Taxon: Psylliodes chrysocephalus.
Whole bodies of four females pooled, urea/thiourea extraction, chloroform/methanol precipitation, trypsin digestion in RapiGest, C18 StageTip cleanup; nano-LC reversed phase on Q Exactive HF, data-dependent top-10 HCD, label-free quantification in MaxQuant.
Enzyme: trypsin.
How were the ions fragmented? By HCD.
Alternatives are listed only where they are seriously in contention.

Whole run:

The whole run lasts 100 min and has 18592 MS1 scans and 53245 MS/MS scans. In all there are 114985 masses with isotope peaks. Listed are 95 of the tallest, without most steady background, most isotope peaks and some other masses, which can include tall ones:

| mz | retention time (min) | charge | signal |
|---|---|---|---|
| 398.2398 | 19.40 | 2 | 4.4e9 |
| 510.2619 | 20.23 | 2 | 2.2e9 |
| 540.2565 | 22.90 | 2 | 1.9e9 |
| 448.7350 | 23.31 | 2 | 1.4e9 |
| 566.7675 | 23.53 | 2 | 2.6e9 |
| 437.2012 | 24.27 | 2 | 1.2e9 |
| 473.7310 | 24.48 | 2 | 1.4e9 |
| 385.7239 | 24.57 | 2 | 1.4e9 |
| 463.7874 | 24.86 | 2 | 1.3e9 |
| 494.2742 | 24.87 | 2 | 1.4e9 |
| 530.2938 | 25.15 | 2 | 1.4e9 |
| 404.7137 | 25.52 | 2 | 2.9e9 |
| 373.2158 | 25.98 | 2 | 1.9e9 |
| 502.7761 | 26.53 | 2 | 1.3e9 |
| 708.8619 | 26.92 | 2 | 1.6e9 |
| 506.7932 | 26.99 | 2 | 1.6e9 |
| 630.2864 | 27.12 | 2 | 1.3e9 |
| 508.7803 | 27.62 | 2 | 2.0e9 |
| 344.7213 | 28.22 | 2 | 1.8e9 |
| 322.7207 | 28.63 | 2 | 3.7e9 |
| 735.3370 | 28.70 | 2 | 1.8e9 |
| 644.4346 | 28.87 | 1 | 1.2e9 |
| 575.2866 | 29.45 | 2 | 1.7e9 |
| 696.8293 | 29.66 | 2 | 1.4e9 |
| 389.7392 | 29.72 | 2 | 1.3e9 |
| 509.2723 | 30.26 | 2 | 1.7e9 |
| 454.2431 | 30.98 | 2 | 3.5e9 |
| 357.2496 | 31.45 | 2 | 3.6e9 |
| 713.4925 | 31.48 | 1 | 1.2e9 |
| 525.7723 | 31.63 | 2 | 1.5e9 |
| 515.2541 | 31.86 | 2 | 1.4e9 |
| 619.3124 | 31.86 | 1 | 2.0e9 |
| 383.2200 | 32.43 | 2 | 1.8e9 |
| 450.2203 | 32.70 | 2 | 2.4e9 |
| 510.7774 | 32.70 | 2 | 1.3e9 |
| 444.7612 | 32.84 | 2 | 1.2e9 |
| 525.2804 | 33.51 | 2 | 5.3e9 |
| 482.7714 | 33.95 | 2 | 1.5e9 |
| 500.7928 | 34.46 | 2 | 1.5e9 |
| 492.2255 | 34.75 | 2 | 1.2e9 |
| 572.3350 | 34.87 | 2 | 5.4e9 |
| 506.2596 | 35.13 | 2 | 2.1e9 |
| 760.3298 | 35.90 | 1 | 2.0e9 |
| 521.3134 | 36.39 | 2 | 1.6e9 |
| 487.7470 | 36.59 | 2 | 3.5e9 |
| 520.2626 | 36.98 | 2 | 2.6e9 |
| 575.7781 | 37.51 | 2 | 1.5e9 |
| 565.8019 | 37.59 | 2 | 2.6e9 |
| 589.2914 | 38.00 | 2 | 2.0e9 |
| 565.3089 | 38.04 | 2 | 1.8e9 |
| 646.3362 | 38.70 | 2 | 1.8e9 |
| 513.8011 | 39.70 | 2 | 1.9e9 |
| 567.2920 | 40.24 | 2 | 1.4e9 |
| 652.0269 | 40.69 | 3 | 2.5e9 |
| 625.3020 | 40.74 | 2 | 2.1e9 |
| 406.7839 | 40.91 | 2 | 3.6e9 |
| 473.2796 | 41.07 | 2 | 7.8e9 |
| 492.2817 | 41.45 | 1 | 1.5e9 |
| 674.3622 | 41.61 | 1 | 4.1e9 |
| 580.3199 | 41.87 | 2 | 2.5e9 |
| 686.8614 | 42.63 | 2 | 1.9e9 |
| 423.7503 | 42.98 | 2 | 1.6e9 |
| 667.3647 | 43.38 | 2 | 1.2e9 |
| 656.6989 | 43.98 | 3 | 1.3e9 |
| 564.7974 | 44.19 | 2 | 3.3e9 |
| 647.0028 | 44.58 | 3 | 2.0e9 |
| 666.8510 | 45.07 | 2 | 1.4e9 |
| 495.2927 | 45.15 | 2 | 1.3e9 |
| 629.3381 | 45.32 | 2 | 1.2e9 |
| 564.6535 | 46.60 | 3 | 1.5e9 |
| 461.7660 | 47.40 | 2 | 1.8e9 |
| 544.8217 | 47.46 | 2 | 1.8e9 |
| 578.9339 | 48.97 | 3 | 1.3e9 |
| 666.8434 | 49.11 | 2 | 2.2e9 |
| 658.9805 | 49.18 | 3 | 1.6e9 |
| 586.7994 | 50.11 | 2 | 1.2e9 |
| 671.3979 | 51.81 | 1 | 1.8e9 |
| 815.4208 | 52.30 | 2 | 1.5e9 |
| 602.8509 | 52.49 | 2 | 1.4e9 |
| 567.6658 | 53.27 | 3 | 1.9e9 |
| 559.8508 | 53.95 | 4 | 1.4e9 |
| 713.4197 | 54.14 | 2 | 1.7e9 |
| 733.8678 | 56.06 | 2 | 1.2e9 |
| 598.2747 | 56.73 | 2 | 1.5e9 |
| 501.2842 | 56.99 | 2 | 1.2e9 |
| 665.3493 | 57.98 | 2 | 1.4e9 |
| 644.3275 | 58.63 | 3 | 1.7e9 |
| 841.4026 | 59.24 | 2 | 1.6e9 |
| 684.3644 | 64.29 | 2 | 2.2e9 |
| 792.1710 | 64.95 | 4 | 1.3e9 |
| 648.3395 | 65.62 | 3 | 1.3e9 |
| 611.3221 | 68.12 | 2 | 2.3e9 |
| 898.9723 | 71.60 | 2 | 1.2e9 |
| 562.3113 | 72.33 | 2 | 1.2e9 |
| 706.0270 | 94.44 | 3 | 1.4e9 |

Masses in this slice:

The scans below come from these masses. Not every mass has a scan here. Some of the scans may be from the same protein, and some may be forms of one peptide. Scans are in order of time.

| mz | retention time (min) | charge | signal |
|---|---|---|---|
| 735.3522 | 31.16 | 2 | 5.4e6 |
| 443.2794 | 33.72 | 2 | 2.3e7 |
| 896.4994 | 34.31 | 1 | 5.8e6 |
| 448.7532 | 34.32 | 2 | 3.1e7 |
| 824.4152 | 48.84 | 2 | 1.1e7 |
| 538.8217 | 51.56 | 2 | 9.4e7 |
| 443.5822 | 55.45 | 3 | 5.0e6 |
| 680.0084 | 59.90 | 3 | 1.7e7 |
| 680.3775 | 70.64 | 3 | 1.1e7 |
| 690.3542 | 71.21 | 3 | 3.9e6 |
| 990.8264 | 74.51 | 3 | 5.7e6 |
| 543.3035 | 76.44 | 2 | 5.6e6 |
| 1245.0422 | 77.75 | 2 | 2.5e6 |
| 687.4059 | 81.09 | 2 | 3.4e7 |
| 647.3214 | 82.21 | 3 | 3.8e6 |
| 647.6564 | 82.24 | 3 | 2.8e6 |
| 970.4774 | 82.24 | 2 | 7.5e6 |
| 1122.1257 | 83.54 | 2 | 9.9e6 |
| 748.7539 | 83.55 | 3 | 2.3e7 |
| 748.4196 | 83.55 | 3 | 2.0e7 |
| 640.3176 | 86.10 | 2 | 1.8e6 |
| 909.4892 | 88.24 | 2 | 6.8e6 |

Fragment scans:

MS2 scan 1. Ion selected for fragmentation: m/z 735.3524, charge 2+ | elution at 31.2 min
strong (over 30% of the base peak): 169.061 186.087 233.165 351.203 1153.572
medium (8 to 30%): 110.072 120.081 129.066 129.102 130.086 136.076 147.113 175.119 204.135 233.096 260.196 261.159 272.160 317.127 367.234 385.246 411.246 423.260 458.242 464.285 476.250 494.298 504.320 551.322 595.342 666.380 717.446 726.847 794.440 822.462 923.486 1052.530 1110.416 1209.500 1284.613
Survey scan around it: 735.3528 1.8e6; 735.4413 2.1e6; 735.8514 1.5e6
First choice: GQMTEEQATAYLK
How sure: 99%
From: NADPH--cytochrome P450 reductase (PSYICH_LOCUS1634, A0A9P0CGC0)
Peak assignments: y1-H2O at 129.102, y1-NH3 at 130.086, imm. Y at 136.076, y1 at 147.113, b2-NH3 at 169.061, b2 at 186.087, int MT at 233.096, y2 at 260.196, b3 at 317.127, y3 at 423.260, y4 at 494.298, y5 at 595.342, y6 at 666.380, y7 at 794.440, y8 at 923.486, y9 at 1052.530, y10 at 1153.572, y11 at 1284.613

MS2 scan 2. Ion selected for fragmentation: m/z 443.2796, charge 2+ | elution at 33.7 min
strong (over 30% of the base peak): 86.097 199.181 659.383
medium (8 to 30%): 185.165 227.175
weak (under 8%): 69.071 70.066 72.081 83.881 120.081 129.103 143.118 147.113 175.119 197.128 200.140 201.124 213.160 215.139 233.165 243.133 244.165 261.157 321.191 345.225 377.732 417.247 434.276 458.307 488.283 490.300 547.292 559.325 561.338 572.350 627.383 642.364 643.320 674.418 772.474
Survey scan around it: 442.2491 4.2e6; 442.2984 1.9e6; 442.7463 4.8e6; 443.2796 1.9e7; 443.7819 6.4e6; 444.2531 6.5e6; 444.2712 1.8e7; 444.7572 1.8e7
First choice: ILSNLGLR
How sure: 99%
From: Insulin-like growth factor-binding protein complex acid labile subunit (PSYICH_LOCUS2469, A0A9P0CKG2)
Peak assignments: imm. L/I at 86.097, y1 at 175.119, a2 at 199.181, int LS at 201.124, b2 at 227.175, y6-H2O^2 at 321.191, y3 at 345.225, y7-H2O^2 at 377.732, parent-H2O^2 at 434.276, y4 at 458.307, y5 at 572.350, y6 at 659.383, y7 at 772.474

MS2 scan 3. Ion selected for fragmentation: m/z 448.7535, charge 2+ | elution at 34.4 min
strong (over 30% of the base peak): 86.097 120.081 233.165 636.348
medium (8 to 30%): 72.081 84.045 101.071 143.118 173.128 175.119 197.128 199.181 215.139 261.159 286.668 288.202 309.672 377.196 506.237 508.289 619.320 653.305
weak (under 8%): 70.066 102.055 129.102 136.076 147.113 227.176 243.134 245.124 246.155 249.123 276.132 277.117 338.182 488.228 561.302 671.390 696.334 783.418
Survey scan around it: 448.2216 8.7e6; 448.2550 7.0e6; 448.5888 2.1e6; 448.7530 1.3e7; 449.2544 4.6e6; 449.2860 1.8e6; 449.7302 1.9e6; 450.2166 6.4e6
First choice: LFQGLYR
How sure: 98%
From: Insulin-like growth factor-binding protein complex acid labile subunit (PSYICH_LOCUS2469, A0A9P0CKG2)
Peak assignments: imm. Q-NH3 at 84.045, imm. L/I at 86.097, imm. Q at 101.071, imm. F at 120.081, imm. Y at 136.076, y1 at 175.119, a2 at 233.165, b2 at 261.159, int FQ at 276.132, y2 at 338.182, y4 at 508.289, y5-NH3 at 619.320, y5 at 636.348, y6 at 783.418

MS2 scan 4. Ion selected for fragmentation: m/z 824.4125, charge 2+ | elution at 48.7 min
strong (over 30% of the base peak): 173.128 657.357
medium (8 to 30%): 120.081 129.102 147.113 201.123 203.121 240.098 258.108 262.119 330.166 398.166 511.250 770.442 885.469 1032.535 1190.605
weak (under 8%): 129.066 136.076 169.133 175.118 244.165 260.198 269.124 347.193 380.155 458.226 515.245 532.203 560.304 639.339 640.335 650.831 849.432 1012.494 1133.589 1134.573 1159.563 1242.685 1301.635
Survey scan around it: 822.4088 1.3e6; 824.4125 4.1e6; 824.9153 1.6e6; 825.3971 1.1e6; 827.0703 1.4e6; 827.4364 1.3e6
First choice: SLEQGTFDIPGNEIK
How sure: 99%
From: Insulin-like growth factor-binding protein complex acid labile subunit (PSYICH_LOCUS2469, A0A9P0CKG2)
Peak assignments: imm. F at 120.081, y1-H2O at 129.102, y1 at 147.113, a2 at 173.128, b2 at 201.123, int EQ-H2O at 240.098, int EQ at 258.108, y2 at 260.198, int PGN at 269.124, b3 at 330.166, int PGNE at 398.166, b4 at 458.226, int PGNEI at 511.250, b5 at 515.245, y5 at 560.304, y6-NH3 at 640.335, y12-H2O^2 at 650.831, y6 at 657.357, y7 at 770.442, y8 at 885.469, y9 at 1032.535, y10 at 1133.589, y11 at 1190.605, y12-NH3 at 1301.635

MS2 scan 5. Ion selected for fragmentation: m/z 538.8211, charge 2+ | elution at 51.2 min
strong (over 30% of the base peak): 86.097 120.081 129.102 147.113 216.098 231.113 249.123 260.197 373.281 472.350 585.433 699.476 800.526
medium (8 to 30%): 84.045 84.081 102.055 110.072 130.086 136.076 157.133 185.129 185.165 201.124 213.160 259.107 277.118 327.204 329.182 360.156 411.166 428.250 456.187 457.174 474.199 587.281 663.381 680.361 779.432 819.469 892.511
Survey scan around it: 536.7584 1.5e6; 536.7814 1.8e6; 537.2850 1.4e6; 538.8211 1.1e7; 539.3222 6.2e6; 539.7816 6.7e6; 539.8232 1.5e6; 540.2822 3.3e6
First choice: LALVTADFVK
How sure: 90%
From: UBR-type domain-containing protein (PSYICH_LOCUS7498, A0A9P0GEA6)
Peak assignments: imm. K-NH3 at 84.081, imm. L/I at 86.097, imm. F at 120.081, y1-H2O at 129.102, y1-NH3 at 130.086, y1 at 147.113, a2 at 157.133, b2 at 185.129, y6 at 680.361, y7 at 779.432, y8 at 892.511

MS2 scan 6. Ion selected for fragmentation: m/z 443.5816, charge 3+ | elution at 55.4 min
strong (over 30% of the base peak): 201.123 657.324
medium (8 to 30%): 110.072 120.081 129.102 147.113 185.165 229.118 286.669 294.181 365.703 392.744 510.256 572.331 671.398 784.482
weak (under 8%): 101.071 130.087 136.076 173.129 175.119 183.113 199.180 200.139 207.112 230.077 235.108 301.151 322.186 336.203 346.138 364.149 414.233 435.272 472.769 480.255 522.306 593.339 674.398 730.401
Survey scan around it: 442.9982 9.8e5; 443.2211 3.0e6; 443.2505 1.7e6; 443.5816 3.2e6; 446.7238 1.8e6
First choice: DGLVTLHLAFSR
How sure: 98%
From: NADPH--cytochrome P450 reductase (PSYICH_LOCUS1634, A0A9P0CGC0)
Peak assignments: imm. H at 110.072, imm. F at 120.081, y1 at 175.119, y6^2 at 365.703, y8^2 at 472.769, y4 at 480.255, y9^2 at 522.306, y5 at 593.339, y6 at 730.401

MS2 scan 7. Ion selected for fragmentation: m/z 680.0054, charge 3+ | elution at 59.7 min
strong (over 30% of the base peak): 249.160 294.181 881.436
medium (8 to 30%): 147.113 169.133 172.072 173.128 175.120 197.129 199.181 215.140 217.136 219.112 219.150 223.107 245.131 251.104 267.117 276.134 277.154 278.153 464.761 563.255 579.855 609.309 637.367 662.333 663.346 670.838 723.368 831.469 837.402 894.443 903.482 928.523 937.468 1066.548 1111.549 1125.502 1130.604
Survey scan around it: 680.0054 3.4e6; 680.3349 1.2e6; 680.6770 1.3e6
First choice: YIGMENTVNHLEPFVFK
How sure: 90%
From: Insulin-like growth factor-binding protein complex acid labile subunit (PSYICH_LOCUS2469, A0A9P0CKG2)
Peak assignments: y1 at 147.113, y3^2 at 197.129, a2 at 249.160, b2 at 277.154, y2 at 294.181, y5 at 637.367, y15^2 at 881.436, b16-H2O^2 at 937.468, y9 at 1130.604

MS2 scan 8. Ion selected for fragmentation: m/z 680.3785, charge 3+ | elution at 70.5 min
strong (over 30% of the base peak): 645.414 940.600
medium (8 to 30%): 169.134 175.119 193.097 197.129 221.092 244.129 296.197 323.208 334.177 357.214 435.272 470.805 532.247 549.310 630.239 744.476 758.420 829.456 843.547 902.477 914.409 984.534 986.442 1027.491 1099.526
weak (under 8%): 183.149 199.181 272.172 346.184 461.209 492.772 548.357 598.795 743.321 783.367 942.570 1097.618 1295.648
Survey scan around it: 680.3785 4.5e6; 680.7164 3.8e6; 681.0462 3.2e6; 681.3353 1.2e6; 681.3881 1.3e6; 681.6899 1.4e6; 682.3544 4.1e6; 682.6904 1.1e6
First choice: DKIPNSESDLPVVPIFIR
How sure: 99%
From: NADPH--cytochrome P450 reductase (PSYICH_LOCUS1634, A0A9P0CGC0)
Peak assignments: int PV-CO at 169.134, y1 at 175.119, int PV at 197.129, b2 at 244.129, int PVV at 296.197, y5^2 at 323.208, b3 at 357.214, y3 at 435.272, y8^2 at 470.805, y4 at 548.357, b11^2 at 598.795, int PNSESD at 630.239, y5 at 645.414, y6 at 744.476, y7 at 843.547, y8 at 940.600, b9 at 986.442, b10 at 1099.526, b12 at 1295.648
Probable second peptide in the scan: ISLKPETTNLLALLADNGR, 3+, precursor 680.39. Ions: y3 at 346.184, y4 at 461.209, y5 at 532.247, y7 at 758.420, y8 at 829.456, b9 at 984.534, b10 at 1097.618

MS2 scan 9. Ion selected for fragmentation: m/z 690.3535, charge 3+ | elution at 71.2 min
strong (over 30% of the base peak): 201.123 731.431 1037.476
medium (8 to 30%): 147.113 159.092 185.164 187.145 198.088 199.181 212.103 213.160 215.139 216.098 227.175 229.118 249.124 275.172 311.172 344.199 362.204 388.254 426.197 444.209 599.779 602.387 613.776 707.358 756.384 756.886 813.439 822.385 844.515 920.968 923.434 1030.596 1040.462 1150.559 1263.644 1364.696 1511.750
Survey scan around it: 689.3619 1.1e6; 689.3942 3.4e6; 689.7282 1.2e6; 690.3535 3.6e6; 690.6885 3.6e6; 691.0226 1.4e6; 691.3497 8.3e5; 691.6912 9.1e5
First choice: DLNTIFTLINTDEESSKK selected as M+1
How sure: 99%
From: NADPH--cytochrome P450 reductase (PSYICH_LOCUS1634, A0A9P0CGC0)
Peak assignments: y1 at 147.113, int TI-CO at 187.145, int NT-H2O at 198.088, int LI-CO at 199.181, a2 at 201.123, int TI at 215.139, int NT at 216.098, int LI at 227.175, b2 at 229.118, int FT at 249.124, b4-H2O at 426.197, b4 at 444.209, y6 at 707.358, y13^2 at 756.384, y13^2 M+1 at 756.886, y7 at 822.385, y8 at 923.434, y9 at 1037.476, y10 at 1150.559, y11 at 1263.644, y12 at 1364.696, y13 at 1511.750

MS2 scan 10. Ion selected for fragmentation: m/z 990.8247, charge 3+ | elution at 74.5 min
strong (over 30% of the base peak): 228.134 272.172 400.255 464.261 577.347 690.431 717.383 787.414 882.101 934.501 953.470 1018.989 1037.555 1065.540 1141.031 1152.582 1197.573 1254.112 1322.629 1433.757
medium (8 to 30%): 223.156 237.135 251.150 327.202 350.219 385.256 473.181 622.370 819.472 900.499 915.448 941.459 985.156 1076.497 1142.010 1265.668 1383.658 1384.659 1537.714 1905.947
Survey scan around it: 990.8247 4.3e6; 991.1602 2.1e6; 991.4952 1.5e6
First choice: NIVHILEDMPSC[+57.0215]QPALDHLC[+57.0215]ELLPR
How sure: 99%
From: NADPH--cytochrome P450 reductase (PSYICH_LOCUS1634, A0A9P0CGC0)
Peak assignments: int HI-CO at 223.156, b2 at 228.134, int VH at 237.135, int HI at 251.150, y2 at 272.172, b3 at 327.202, int IVH at 350.219, y3 at 385.256, b4 at 464.261, int PSC[+57.0215]Q at 473.181, b5 at 577.347, b6 at 690.431, y12^2 at 717.383, y6 at 787.414, b7 at 819.472, y22^3 at 882.101, y7 at 900.499, b8 at 934.501, y16^2 at 953.470, parent-NH3^3 at 985.156, y17^2 at 1018.989, y8 at 1037.555, b9 at 1065.540, y18^2 at 1076.497, y19^2 at 1141.031, y9 at 1152.582, y20^2 at 1197.573, y21^2 at 1254.112, y10 at 1265.668, y22^2 at 1322.629, y12 at 1433.757, b13 at 1537.714, y16 at 1905.947

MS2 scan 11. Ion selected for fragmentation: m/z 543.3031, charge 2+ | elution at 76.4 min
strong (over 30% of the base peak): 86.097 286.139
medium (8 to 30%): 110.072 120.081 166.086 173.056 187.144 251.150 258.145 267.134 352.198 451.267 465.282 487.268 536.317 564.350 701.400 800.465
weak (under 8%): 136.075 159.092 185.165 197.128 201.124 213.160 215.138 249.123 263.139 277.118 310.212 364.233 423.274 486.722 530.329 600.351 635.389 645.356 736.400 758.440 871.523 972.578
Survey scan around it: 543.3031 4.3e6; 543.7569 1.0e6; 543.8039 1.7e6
First choice: DGLVTLHLAF
How sure: 99%
From: NADPH--cytochrome P450 reductase (PSYICH_LOCUS1634, A0A9P0CGC0)
Peak assignments: imm. L/I at 86.097, imm. H at 110.072, imm. F at 120.081, y1 at 166.086, b2 at 173.056, int LV-CO at 185.165, int TL-CO at 187.144, int TL-H2O at 197.128, int VT at 201.124, int LV at 213.160, int TL at 215.138, int LH at 251.150, a3 at 258.145, b3 at 286.139, int TLH at 352.198, int LHL at 364.233, int VTLH at 451.267, int TLHL at 465.282, y4 at 487.268, y5 at 600.351, y6 at 701.400, b7 at 736.400, y7 at 800.465

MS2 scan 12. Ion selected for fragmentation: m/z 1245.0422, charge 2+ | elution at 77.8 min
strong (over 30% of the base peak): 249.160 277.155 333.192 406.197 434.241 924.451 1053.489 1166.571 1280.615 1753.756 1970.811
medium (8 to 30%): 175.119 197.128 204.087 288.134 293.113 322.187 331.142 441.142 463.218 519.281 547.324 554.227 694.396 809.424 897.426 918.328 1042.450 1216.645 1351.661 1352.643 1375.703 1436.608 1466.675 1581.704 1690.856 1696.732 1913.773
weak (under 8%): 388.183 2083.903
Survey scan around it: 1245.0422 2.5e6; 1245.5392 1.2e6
First choice: LYELGC[+57.0215]GDDDANIEDDFITWK
How sure: 99%
From: NADPH--cytochrome P450 reductase (PSYICH_LOCUS1634, A0A9P0CGC0)
Peak assignments: a2 at 249.160, b2 at 277.155, int TW at 288.134, int YE at 293.113, int LGC[+57.0215] at 331.142, y2 at 333.192, b3-H2O at 388.183, b3 at 406.197, y3 at 434.241, int YELG at 463.218, b4 at 519.281, y4 at 547.324, y5 at 694.396, y6 at 809.424, y7 at 924.451, y18^2 at 1042.450, y8 at 1053.489, y9 at 1166.571, y10 at 1280.615, y11 at 1351.661, b13 at 1436.608, y12 at 1466.675, y13 at 1581.704, y14 at 1696.732, y15 at 1753.756, y16 at 1913.773, y17 at 1970.811, y18 at 2083.903

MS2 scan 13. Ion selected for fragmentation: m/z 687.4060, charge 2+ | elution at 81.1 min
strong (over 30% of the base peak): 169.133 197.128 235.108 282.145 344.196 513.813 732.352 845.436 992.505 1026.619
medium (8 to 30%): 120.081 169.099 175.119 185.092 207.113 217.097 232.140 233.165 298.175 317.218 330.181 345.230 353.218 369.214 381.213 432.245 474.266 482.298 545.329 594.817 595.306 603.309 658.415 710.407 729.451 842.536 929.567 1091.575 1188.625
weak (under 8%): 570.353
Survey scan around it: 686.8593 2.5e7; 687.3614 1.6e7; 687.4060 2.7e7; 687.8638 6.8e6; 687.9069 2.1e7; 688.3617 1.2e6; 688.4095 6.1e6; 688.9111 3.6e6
First choice: FSLPSLAILDLGK
How sure: 99%
From: Insulin-like growth factor-binding protein complex acid labile subunit (PSYICH_LOCUS2469, A0A9P0CKG2)
Peak assignments: imm. F at 120.081, a2 at 207.113, b2-H2O at 217.097, b2 at 235.108, int SLP at 298.175, y3 at 317.218, b3-H2O at 330.181, int PSLA at 369.214, y4 at 432.245, int PSLAI at 482.298, y10^2 at 513.813, y5 at 545.329, y11^2 at 570.353, y6 at 658.415, y7 at 729.451, y8 at 842.536, y9 at 929.567, y10 at 1026.619

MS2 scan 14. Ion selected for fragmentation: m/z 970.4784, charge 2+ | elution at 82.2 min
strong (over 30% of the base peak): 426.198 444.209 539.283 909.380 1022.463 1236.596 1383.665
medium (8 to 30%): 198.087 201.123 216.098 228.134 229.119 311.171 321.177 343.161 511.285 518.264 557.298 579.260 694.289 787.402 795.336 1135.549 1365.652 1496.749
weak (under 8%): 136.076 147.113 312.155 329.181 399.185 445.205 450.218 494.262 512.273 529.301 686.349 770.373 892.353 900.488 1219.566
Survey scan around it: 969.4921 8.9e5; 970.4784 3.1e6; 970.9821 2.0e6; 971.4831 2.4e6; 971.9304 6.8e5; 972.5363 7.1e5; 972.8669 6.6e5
First choice: DLNTIFTLINTDEESSK
How sure: 99%
From: NADPH--cytochrome P450 reductase (PSYICH_LOCUS1634, A0A9P0CGC0)
Peak assignments: y1 at 147.113, int NT-H2O at 198.087, a2 at 201.123, int NT at 216.098, int LN at 228.134, b2 at 229.119, int LNT-H2O at 311.171, y3 at 321.177, int LNT at 329.181, b3 at 343.161, b4-H2O at 426.198, b4 at 444.209, y4 at 450.218, a5 at 529.301, b5-H2O at 539.283, b5 at 557.298, y5 at 579.260, b6-H2O at 686.349, y6 at 694.289, b7-H2O at 787.402, y7 at 795.336, y8-NH3 at 892.353, b8-H2O at 900.488, y8 at 909.380, y9 at 1022.463, y10 at 1135.549, y11-NH3 at 1219.566, y11 at 1236.596, y12-H2O at 1365.652, y12 at 1383.665, y13 at 1496.749

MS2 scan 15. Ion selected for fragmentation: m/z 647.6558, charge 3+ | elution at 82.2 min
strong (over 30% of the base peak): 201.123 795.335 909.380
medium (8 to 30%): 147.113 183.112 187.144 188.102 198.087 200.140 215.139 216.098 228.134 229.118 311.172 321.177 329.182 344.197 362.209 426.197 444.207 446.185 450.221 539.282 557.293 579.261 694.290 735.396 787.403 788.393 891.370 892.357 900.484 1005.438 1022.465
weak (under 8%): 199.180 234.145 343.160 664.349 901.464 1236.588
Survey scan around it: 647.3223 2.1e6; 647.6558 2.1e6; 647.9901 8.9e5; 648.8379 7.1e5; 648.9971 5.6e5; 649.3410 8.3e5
First choice: DLNTIFTLINTDEESSK selected as M+1
How sure: 99%
From: NADPH--cytochrome P450 reductase (PSYICH_LOCUS1634, A0A9P0CGC0)
Peak assignments: y1 at 147.113, int TI-CO at 187.144, int NT-CO at 188.102, int NT-H2O at 198.087, int LN-CO at 200.140, a2 at 201.123, int TI at 215.139, int NT at 216.098, int LN at 228.134, b2 at 229.118, y2 at 234.145, int LNT-H2O at 311.172, y3 at 321.177, int LNT at 329.182, b3 at 343.160, int TIF-H2O at 344.197, int TIF at 362.209, b4-H2O at 426.197, b4 at 444.207, y8-H2O^2 at 446.185, y4 at 450.221, b5-H2O at 539.282, b5 at 557.293, y5 at 579.261, y6 at 694.290, b7-H2O at 787.403, y7 at 795.335, y8-H2O at 891.370, y8-NH3 at 892.357, b8-H2O at 900.484, b8-NH3 at 901.464, y8 at 909.380, y9-NH3 at 1005.438, y9 at 1022.465, y11 at 1236.588

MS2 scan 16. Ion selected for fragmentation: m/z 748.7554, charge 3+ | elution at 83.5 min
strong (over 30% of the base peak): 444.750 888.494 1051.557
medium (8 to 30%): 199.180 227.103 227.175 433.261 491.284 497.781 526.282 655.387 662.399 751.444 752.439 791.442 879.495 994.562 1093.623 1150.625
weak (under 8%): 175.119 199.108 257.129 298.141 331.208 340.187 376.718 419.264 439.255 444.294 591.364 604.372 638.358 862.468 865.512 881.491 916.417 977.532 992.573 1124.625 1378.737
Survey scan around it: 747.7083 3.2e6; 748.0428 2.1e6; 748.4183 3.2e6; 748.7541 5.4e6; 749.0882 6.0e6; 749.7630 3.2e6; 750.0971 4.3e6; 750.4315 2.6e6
First choice: LLLSNNPIEVVYPEAFLGVR selected as M+1
How sure: 99%
From: Insulin-like growth factor-binding protein complex acid labile subunit (PSYICH_LOCUS2469, A0A9P0CKG2)
Peak assignments: y1 at 175.119, int PE-CO at 199.108, a2 at 199.180, int PE at 227.103, b2 at 227.175, int PEA at 298.141, y3 at 331.208, int PIE at 340.187, int PIEV at 439.255, y4 at 444.294, y8^2 at 444.750, y9^2 at 526.282, y5 at 591.364, y6 at 662.399, y7 at 791.442, b8 at 865.512, y8 at 888.494, b9-NH3 at 977.532, b9 at 994.562, y9 at 1051.557, b10 at 1093.623, y10 at 1150.625, y12 at 1378.737

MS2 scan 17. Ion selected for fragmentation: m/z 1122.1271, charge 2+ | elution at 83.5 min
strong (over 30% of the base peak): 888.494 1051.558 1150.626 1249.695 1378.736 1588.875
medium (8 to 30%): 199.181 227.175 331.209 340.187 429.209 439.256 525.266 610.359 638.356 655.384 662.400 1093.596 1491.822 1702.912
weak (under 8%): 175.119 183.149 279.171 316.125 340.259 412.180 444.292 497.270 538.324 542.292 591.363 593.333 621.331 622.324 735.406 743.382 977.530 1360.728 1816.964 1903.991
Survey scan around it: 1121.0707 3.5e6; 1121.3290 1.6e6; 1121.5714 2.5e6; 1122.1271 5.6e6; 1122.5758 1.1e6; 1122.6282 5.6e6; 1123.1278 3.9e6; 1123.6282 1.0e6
First choice: LLLSNNPIEVVYPEAFLGVR
How sure: 99%
From: Insulin-like growth factor-binding protein complex acid labile subunit (PSYICH_LOCUS2469, A0A9P0CKG2)
Peak assignments: y1 at 175.119, a2 at 199.181, b2 at 227.175, int SNN at 316.125, y3 at 331.209, int PIE at 340.187, b3 at 340.259, int LSNN at 429.209, int PIEV at 439.256, y4 at 444.292, int PIEVV at 538.324, y5 at 591.363, b6-NH3 at 638.356, b6 at 655.384, y6 at 662.400, b7-NH3 at 735.406, y8 at 888.494, b9-NH3 at 977.530, y9 at 1051.558, y10 at 1150.626, y11 at 1249.695, y12-H2O at 1360.728, y12 at 1378.736, y13 at 1491.822, y14 at 1588.875, y15 at 1702.912, y16 at 1816.964, y17 at 1903.991

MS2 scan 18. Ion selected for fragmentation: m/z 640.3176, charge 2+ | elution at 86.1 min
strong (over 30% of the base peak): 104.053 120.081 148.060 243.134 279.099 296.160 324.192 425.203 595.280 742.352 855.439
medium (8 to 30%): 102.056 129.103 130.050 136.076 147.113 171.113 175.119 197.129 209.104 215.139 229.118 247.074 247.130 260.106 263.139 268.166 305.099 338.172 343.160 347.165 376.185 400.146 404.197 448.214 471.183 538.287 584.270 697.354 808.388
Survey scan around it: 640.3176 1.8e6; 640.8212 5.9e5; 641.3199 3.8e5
First choice: [-17.0265]-QALEIFFTGDR
How sure: 90%
From: UBR-type domain-containing protein (PSYICH_LOCUS7498, A0A9P0GEA6)
Peak assignments: imm. E at 102.056, imm. F at 120.081, y1 at 175.119, a3 at 268.166, b3 at 296.160, y3 at 347.165, b4 at 425.203, y4 at 448.214, b5 at 538.287, y5 at 595.280, y6 at 742.352, y7 at 855.439

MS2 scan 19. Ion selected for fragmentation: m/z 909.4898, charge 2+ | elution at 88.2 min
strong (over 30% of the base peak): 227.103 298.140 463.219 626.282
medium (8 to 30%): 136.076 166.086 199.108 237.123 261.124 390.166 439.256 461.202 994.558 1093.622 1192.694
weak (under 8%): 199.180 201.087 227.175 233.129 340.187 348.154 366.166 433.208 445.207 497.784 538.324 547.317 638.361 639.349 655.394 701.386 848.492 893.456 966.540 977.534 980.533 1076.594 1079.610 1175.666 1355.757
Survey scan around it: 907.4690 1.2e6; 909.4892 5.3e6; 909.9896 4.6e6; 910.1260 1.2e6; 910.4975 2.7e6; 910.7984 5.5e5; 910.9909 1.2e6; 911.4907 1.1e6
Compared with scan 17, this peptide measures about 425.27 Da lighter. Shared peaks include that scan's b2. Moved by the same mass: that scan's y5 to 166.086 (y1 here), y6 to 237.123 (y2 here), y8 to 463.219 (y4 here), y9 to 626.282 (y5 here).
First choice: LLLSNNPIEVVYPEAF
How sure: 99%
From: Insulin-like growth factor-binding protein complex acid labile subunit (PSYICH_LOCUS2469, A0A9P0CKG2)
Peak assignments: imm. Y at 136.076, y1 at 166.086, int PE-CO at 199.108, a2 at 199.180, int EA at 201.087, int PE at 227.103, b2 at 227.175, int YP-CO at 233.129, y2 at 237.123, int YP at 261.124, int PEA at 298.140, int PIE at 340.187, y3-H2O at 348.154, y3 at 366.166, int YPE at 390.166, int PIEV at 439.256, y4-H2O at 445.207, int YPEA at 461.202, y4 at 463.219, int PIEVV at 538.324, y5 at 626.282, int PIEVVY at 701.386, b8-NH3 at 848.492, b9-NH3 at 977.534, b9 at 994.558, b10-NH3 at 1076.594, b10 at 1093.622, b11-NH3 at 1175.666, b11 at 1192.694, b12 at 1355.757

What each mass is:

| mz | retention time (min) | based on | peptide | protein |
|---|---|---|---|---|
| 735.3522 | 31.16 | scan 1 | GQMTEEQATAYLK | NADPH--cytochrome P450 reductase (A0A9P0CGC0) |
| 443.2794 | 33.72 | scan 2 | ILSNLGLR | Insulin-like growth factor-binding protein complex acid labile subunit (A0A9P0CKG2) |
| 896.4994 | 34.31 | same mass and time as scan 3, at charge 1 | LFQGLYR | Insulin-like growth factor-binding protein complex acid labile subunit (A0A9P0CKG2) |
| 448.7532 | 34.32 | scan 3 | LFQGLYR | Insulin-like growth factor-binding protein complex acid labile subunit (A0A9P0CKG2) |
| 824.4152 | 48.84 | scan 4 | SLEQGTFDIPGNEIK | Insulin-like growth factor-binding protein complex acid labile subunit (A0A9P0CKG2) |
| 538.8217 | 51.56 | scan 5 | LALVTADFVK | UBR-type domain-containing protein (A0A9P0GEA6) |
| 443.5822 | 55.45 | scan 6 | DGLVTLHLAFSR | NADPH--cytochrome P450 reductase (A0A9P0CGC0) |
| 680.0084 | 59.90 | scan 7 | YIGMENTVNHLEPFVFK | Insulin-like growth factor-binding protein complex acid labile subunit (A0A9P0CKG2) |
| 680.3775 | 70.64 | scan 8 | DKIPNSESDLPVVPIFIR | NADPH--cytochrome P450 reductase (A0A9P0CGC0) |
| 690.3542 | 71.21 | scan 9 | DLNTIFTLINTDEESSKK selected as M+1 | NADPH--cytochrome P450 reductase (A0A9P0CGC0) |
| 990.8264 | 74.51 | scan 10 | NIVHILEDMPSC[+57.0215]QPALDHLC[+57.0215]ELLPR | NADPH--cytochrome P450 reductase (A0A9P0CGC0) |
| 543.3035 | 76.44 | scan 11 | DGLVTLHLAF | NADPH--cytochrome P450 reductase (A0A9P0CGC0) |
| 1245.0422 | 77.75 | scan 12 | LYELGC[+57.0215]GDDDANIEDDFITWK | NADPH--cytochrome P450 reductase (A0A9P0CGC0) |
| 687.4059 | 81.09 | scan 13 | FSLPSLAILDLGK | Insulin-like growth factor-binding protein complex acid labile subunit (A0A9P0CKG2) |
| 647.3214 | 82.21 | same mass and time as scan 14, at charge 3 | DLNTIFTLINTDEESSK | NADPH--cytochrome P450 reductase (A0A9P0CGC0) |
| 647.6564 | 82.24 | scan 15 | DLNTIFTLINTDEESSK selected as M+1 | NADPH--cytochrome P450 reductase (A0A9P0CGC0) |
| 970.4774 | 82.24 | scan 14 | DLNTIFTLINTDEESSK | NADPH--cytochrome P450 reductase (A0A9P0CGC0) |
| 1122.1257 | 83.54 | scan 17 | LLLSNNPIEVVYPEAFLGVR | Insulin-like growth factor-binding protein complex acid labile subunit (A0A9P0CKG2) |
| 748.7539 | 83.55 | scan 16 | LLLSNNPIEVVYPEAFLGVR selected as M+1 | Insulin-like growth factor-binding protein complex acid labile subunit (A0A9P0CKG2) |
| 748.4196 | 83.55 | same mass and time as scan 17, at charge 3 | LLLSNNPIEVVYPEAFLGVR | Insulin-like growth factor-binding protein complex acid labile subunit (A0A9P0CKG2) |
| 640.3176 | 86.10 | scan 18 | [-17.0265]-QALEIFFTGDR | UBR-type domain-containing protein (A0A9P0GEA6) |
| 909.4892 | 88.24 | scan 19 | LLLSNNPIEVVYPEAF | Insulin-like growth factor-binding protein complex acid labile subunit (A0A9P0CKG2) |

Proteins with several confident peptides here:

- Scans 1, 6, 8, 9, 10, 11, 12, 14 and 15: 8 peptides of NADPH--cytochrome P450 reductase (PSYICH_LOCUS1634, A0A9P0CGC0). These scans cover residues 223-243, 363-380, 448-472, 518-535, 606-617 and 672-684 of its 698 residues.
- Scans 2, 3, 4, 7, 13, 16, 17 and 19: 7 peptides of Insulin-like growth factor-binding protein complex acid labile subunit (PSYICH_LOCUS2469, A0A9P0CKG2). These scans cover residues 73-87, 113-132, 136-152, 294-300, 344-356 and 477-484 of its 491 residues.
- Scans 5 and 18: 2 peptides of UBR-type domain-containing protein (PSYICH_LOCUS7498, A0A9P0GEA6). These scans cover residues 1378-1388 and 2031-2040 of its 5176 residues.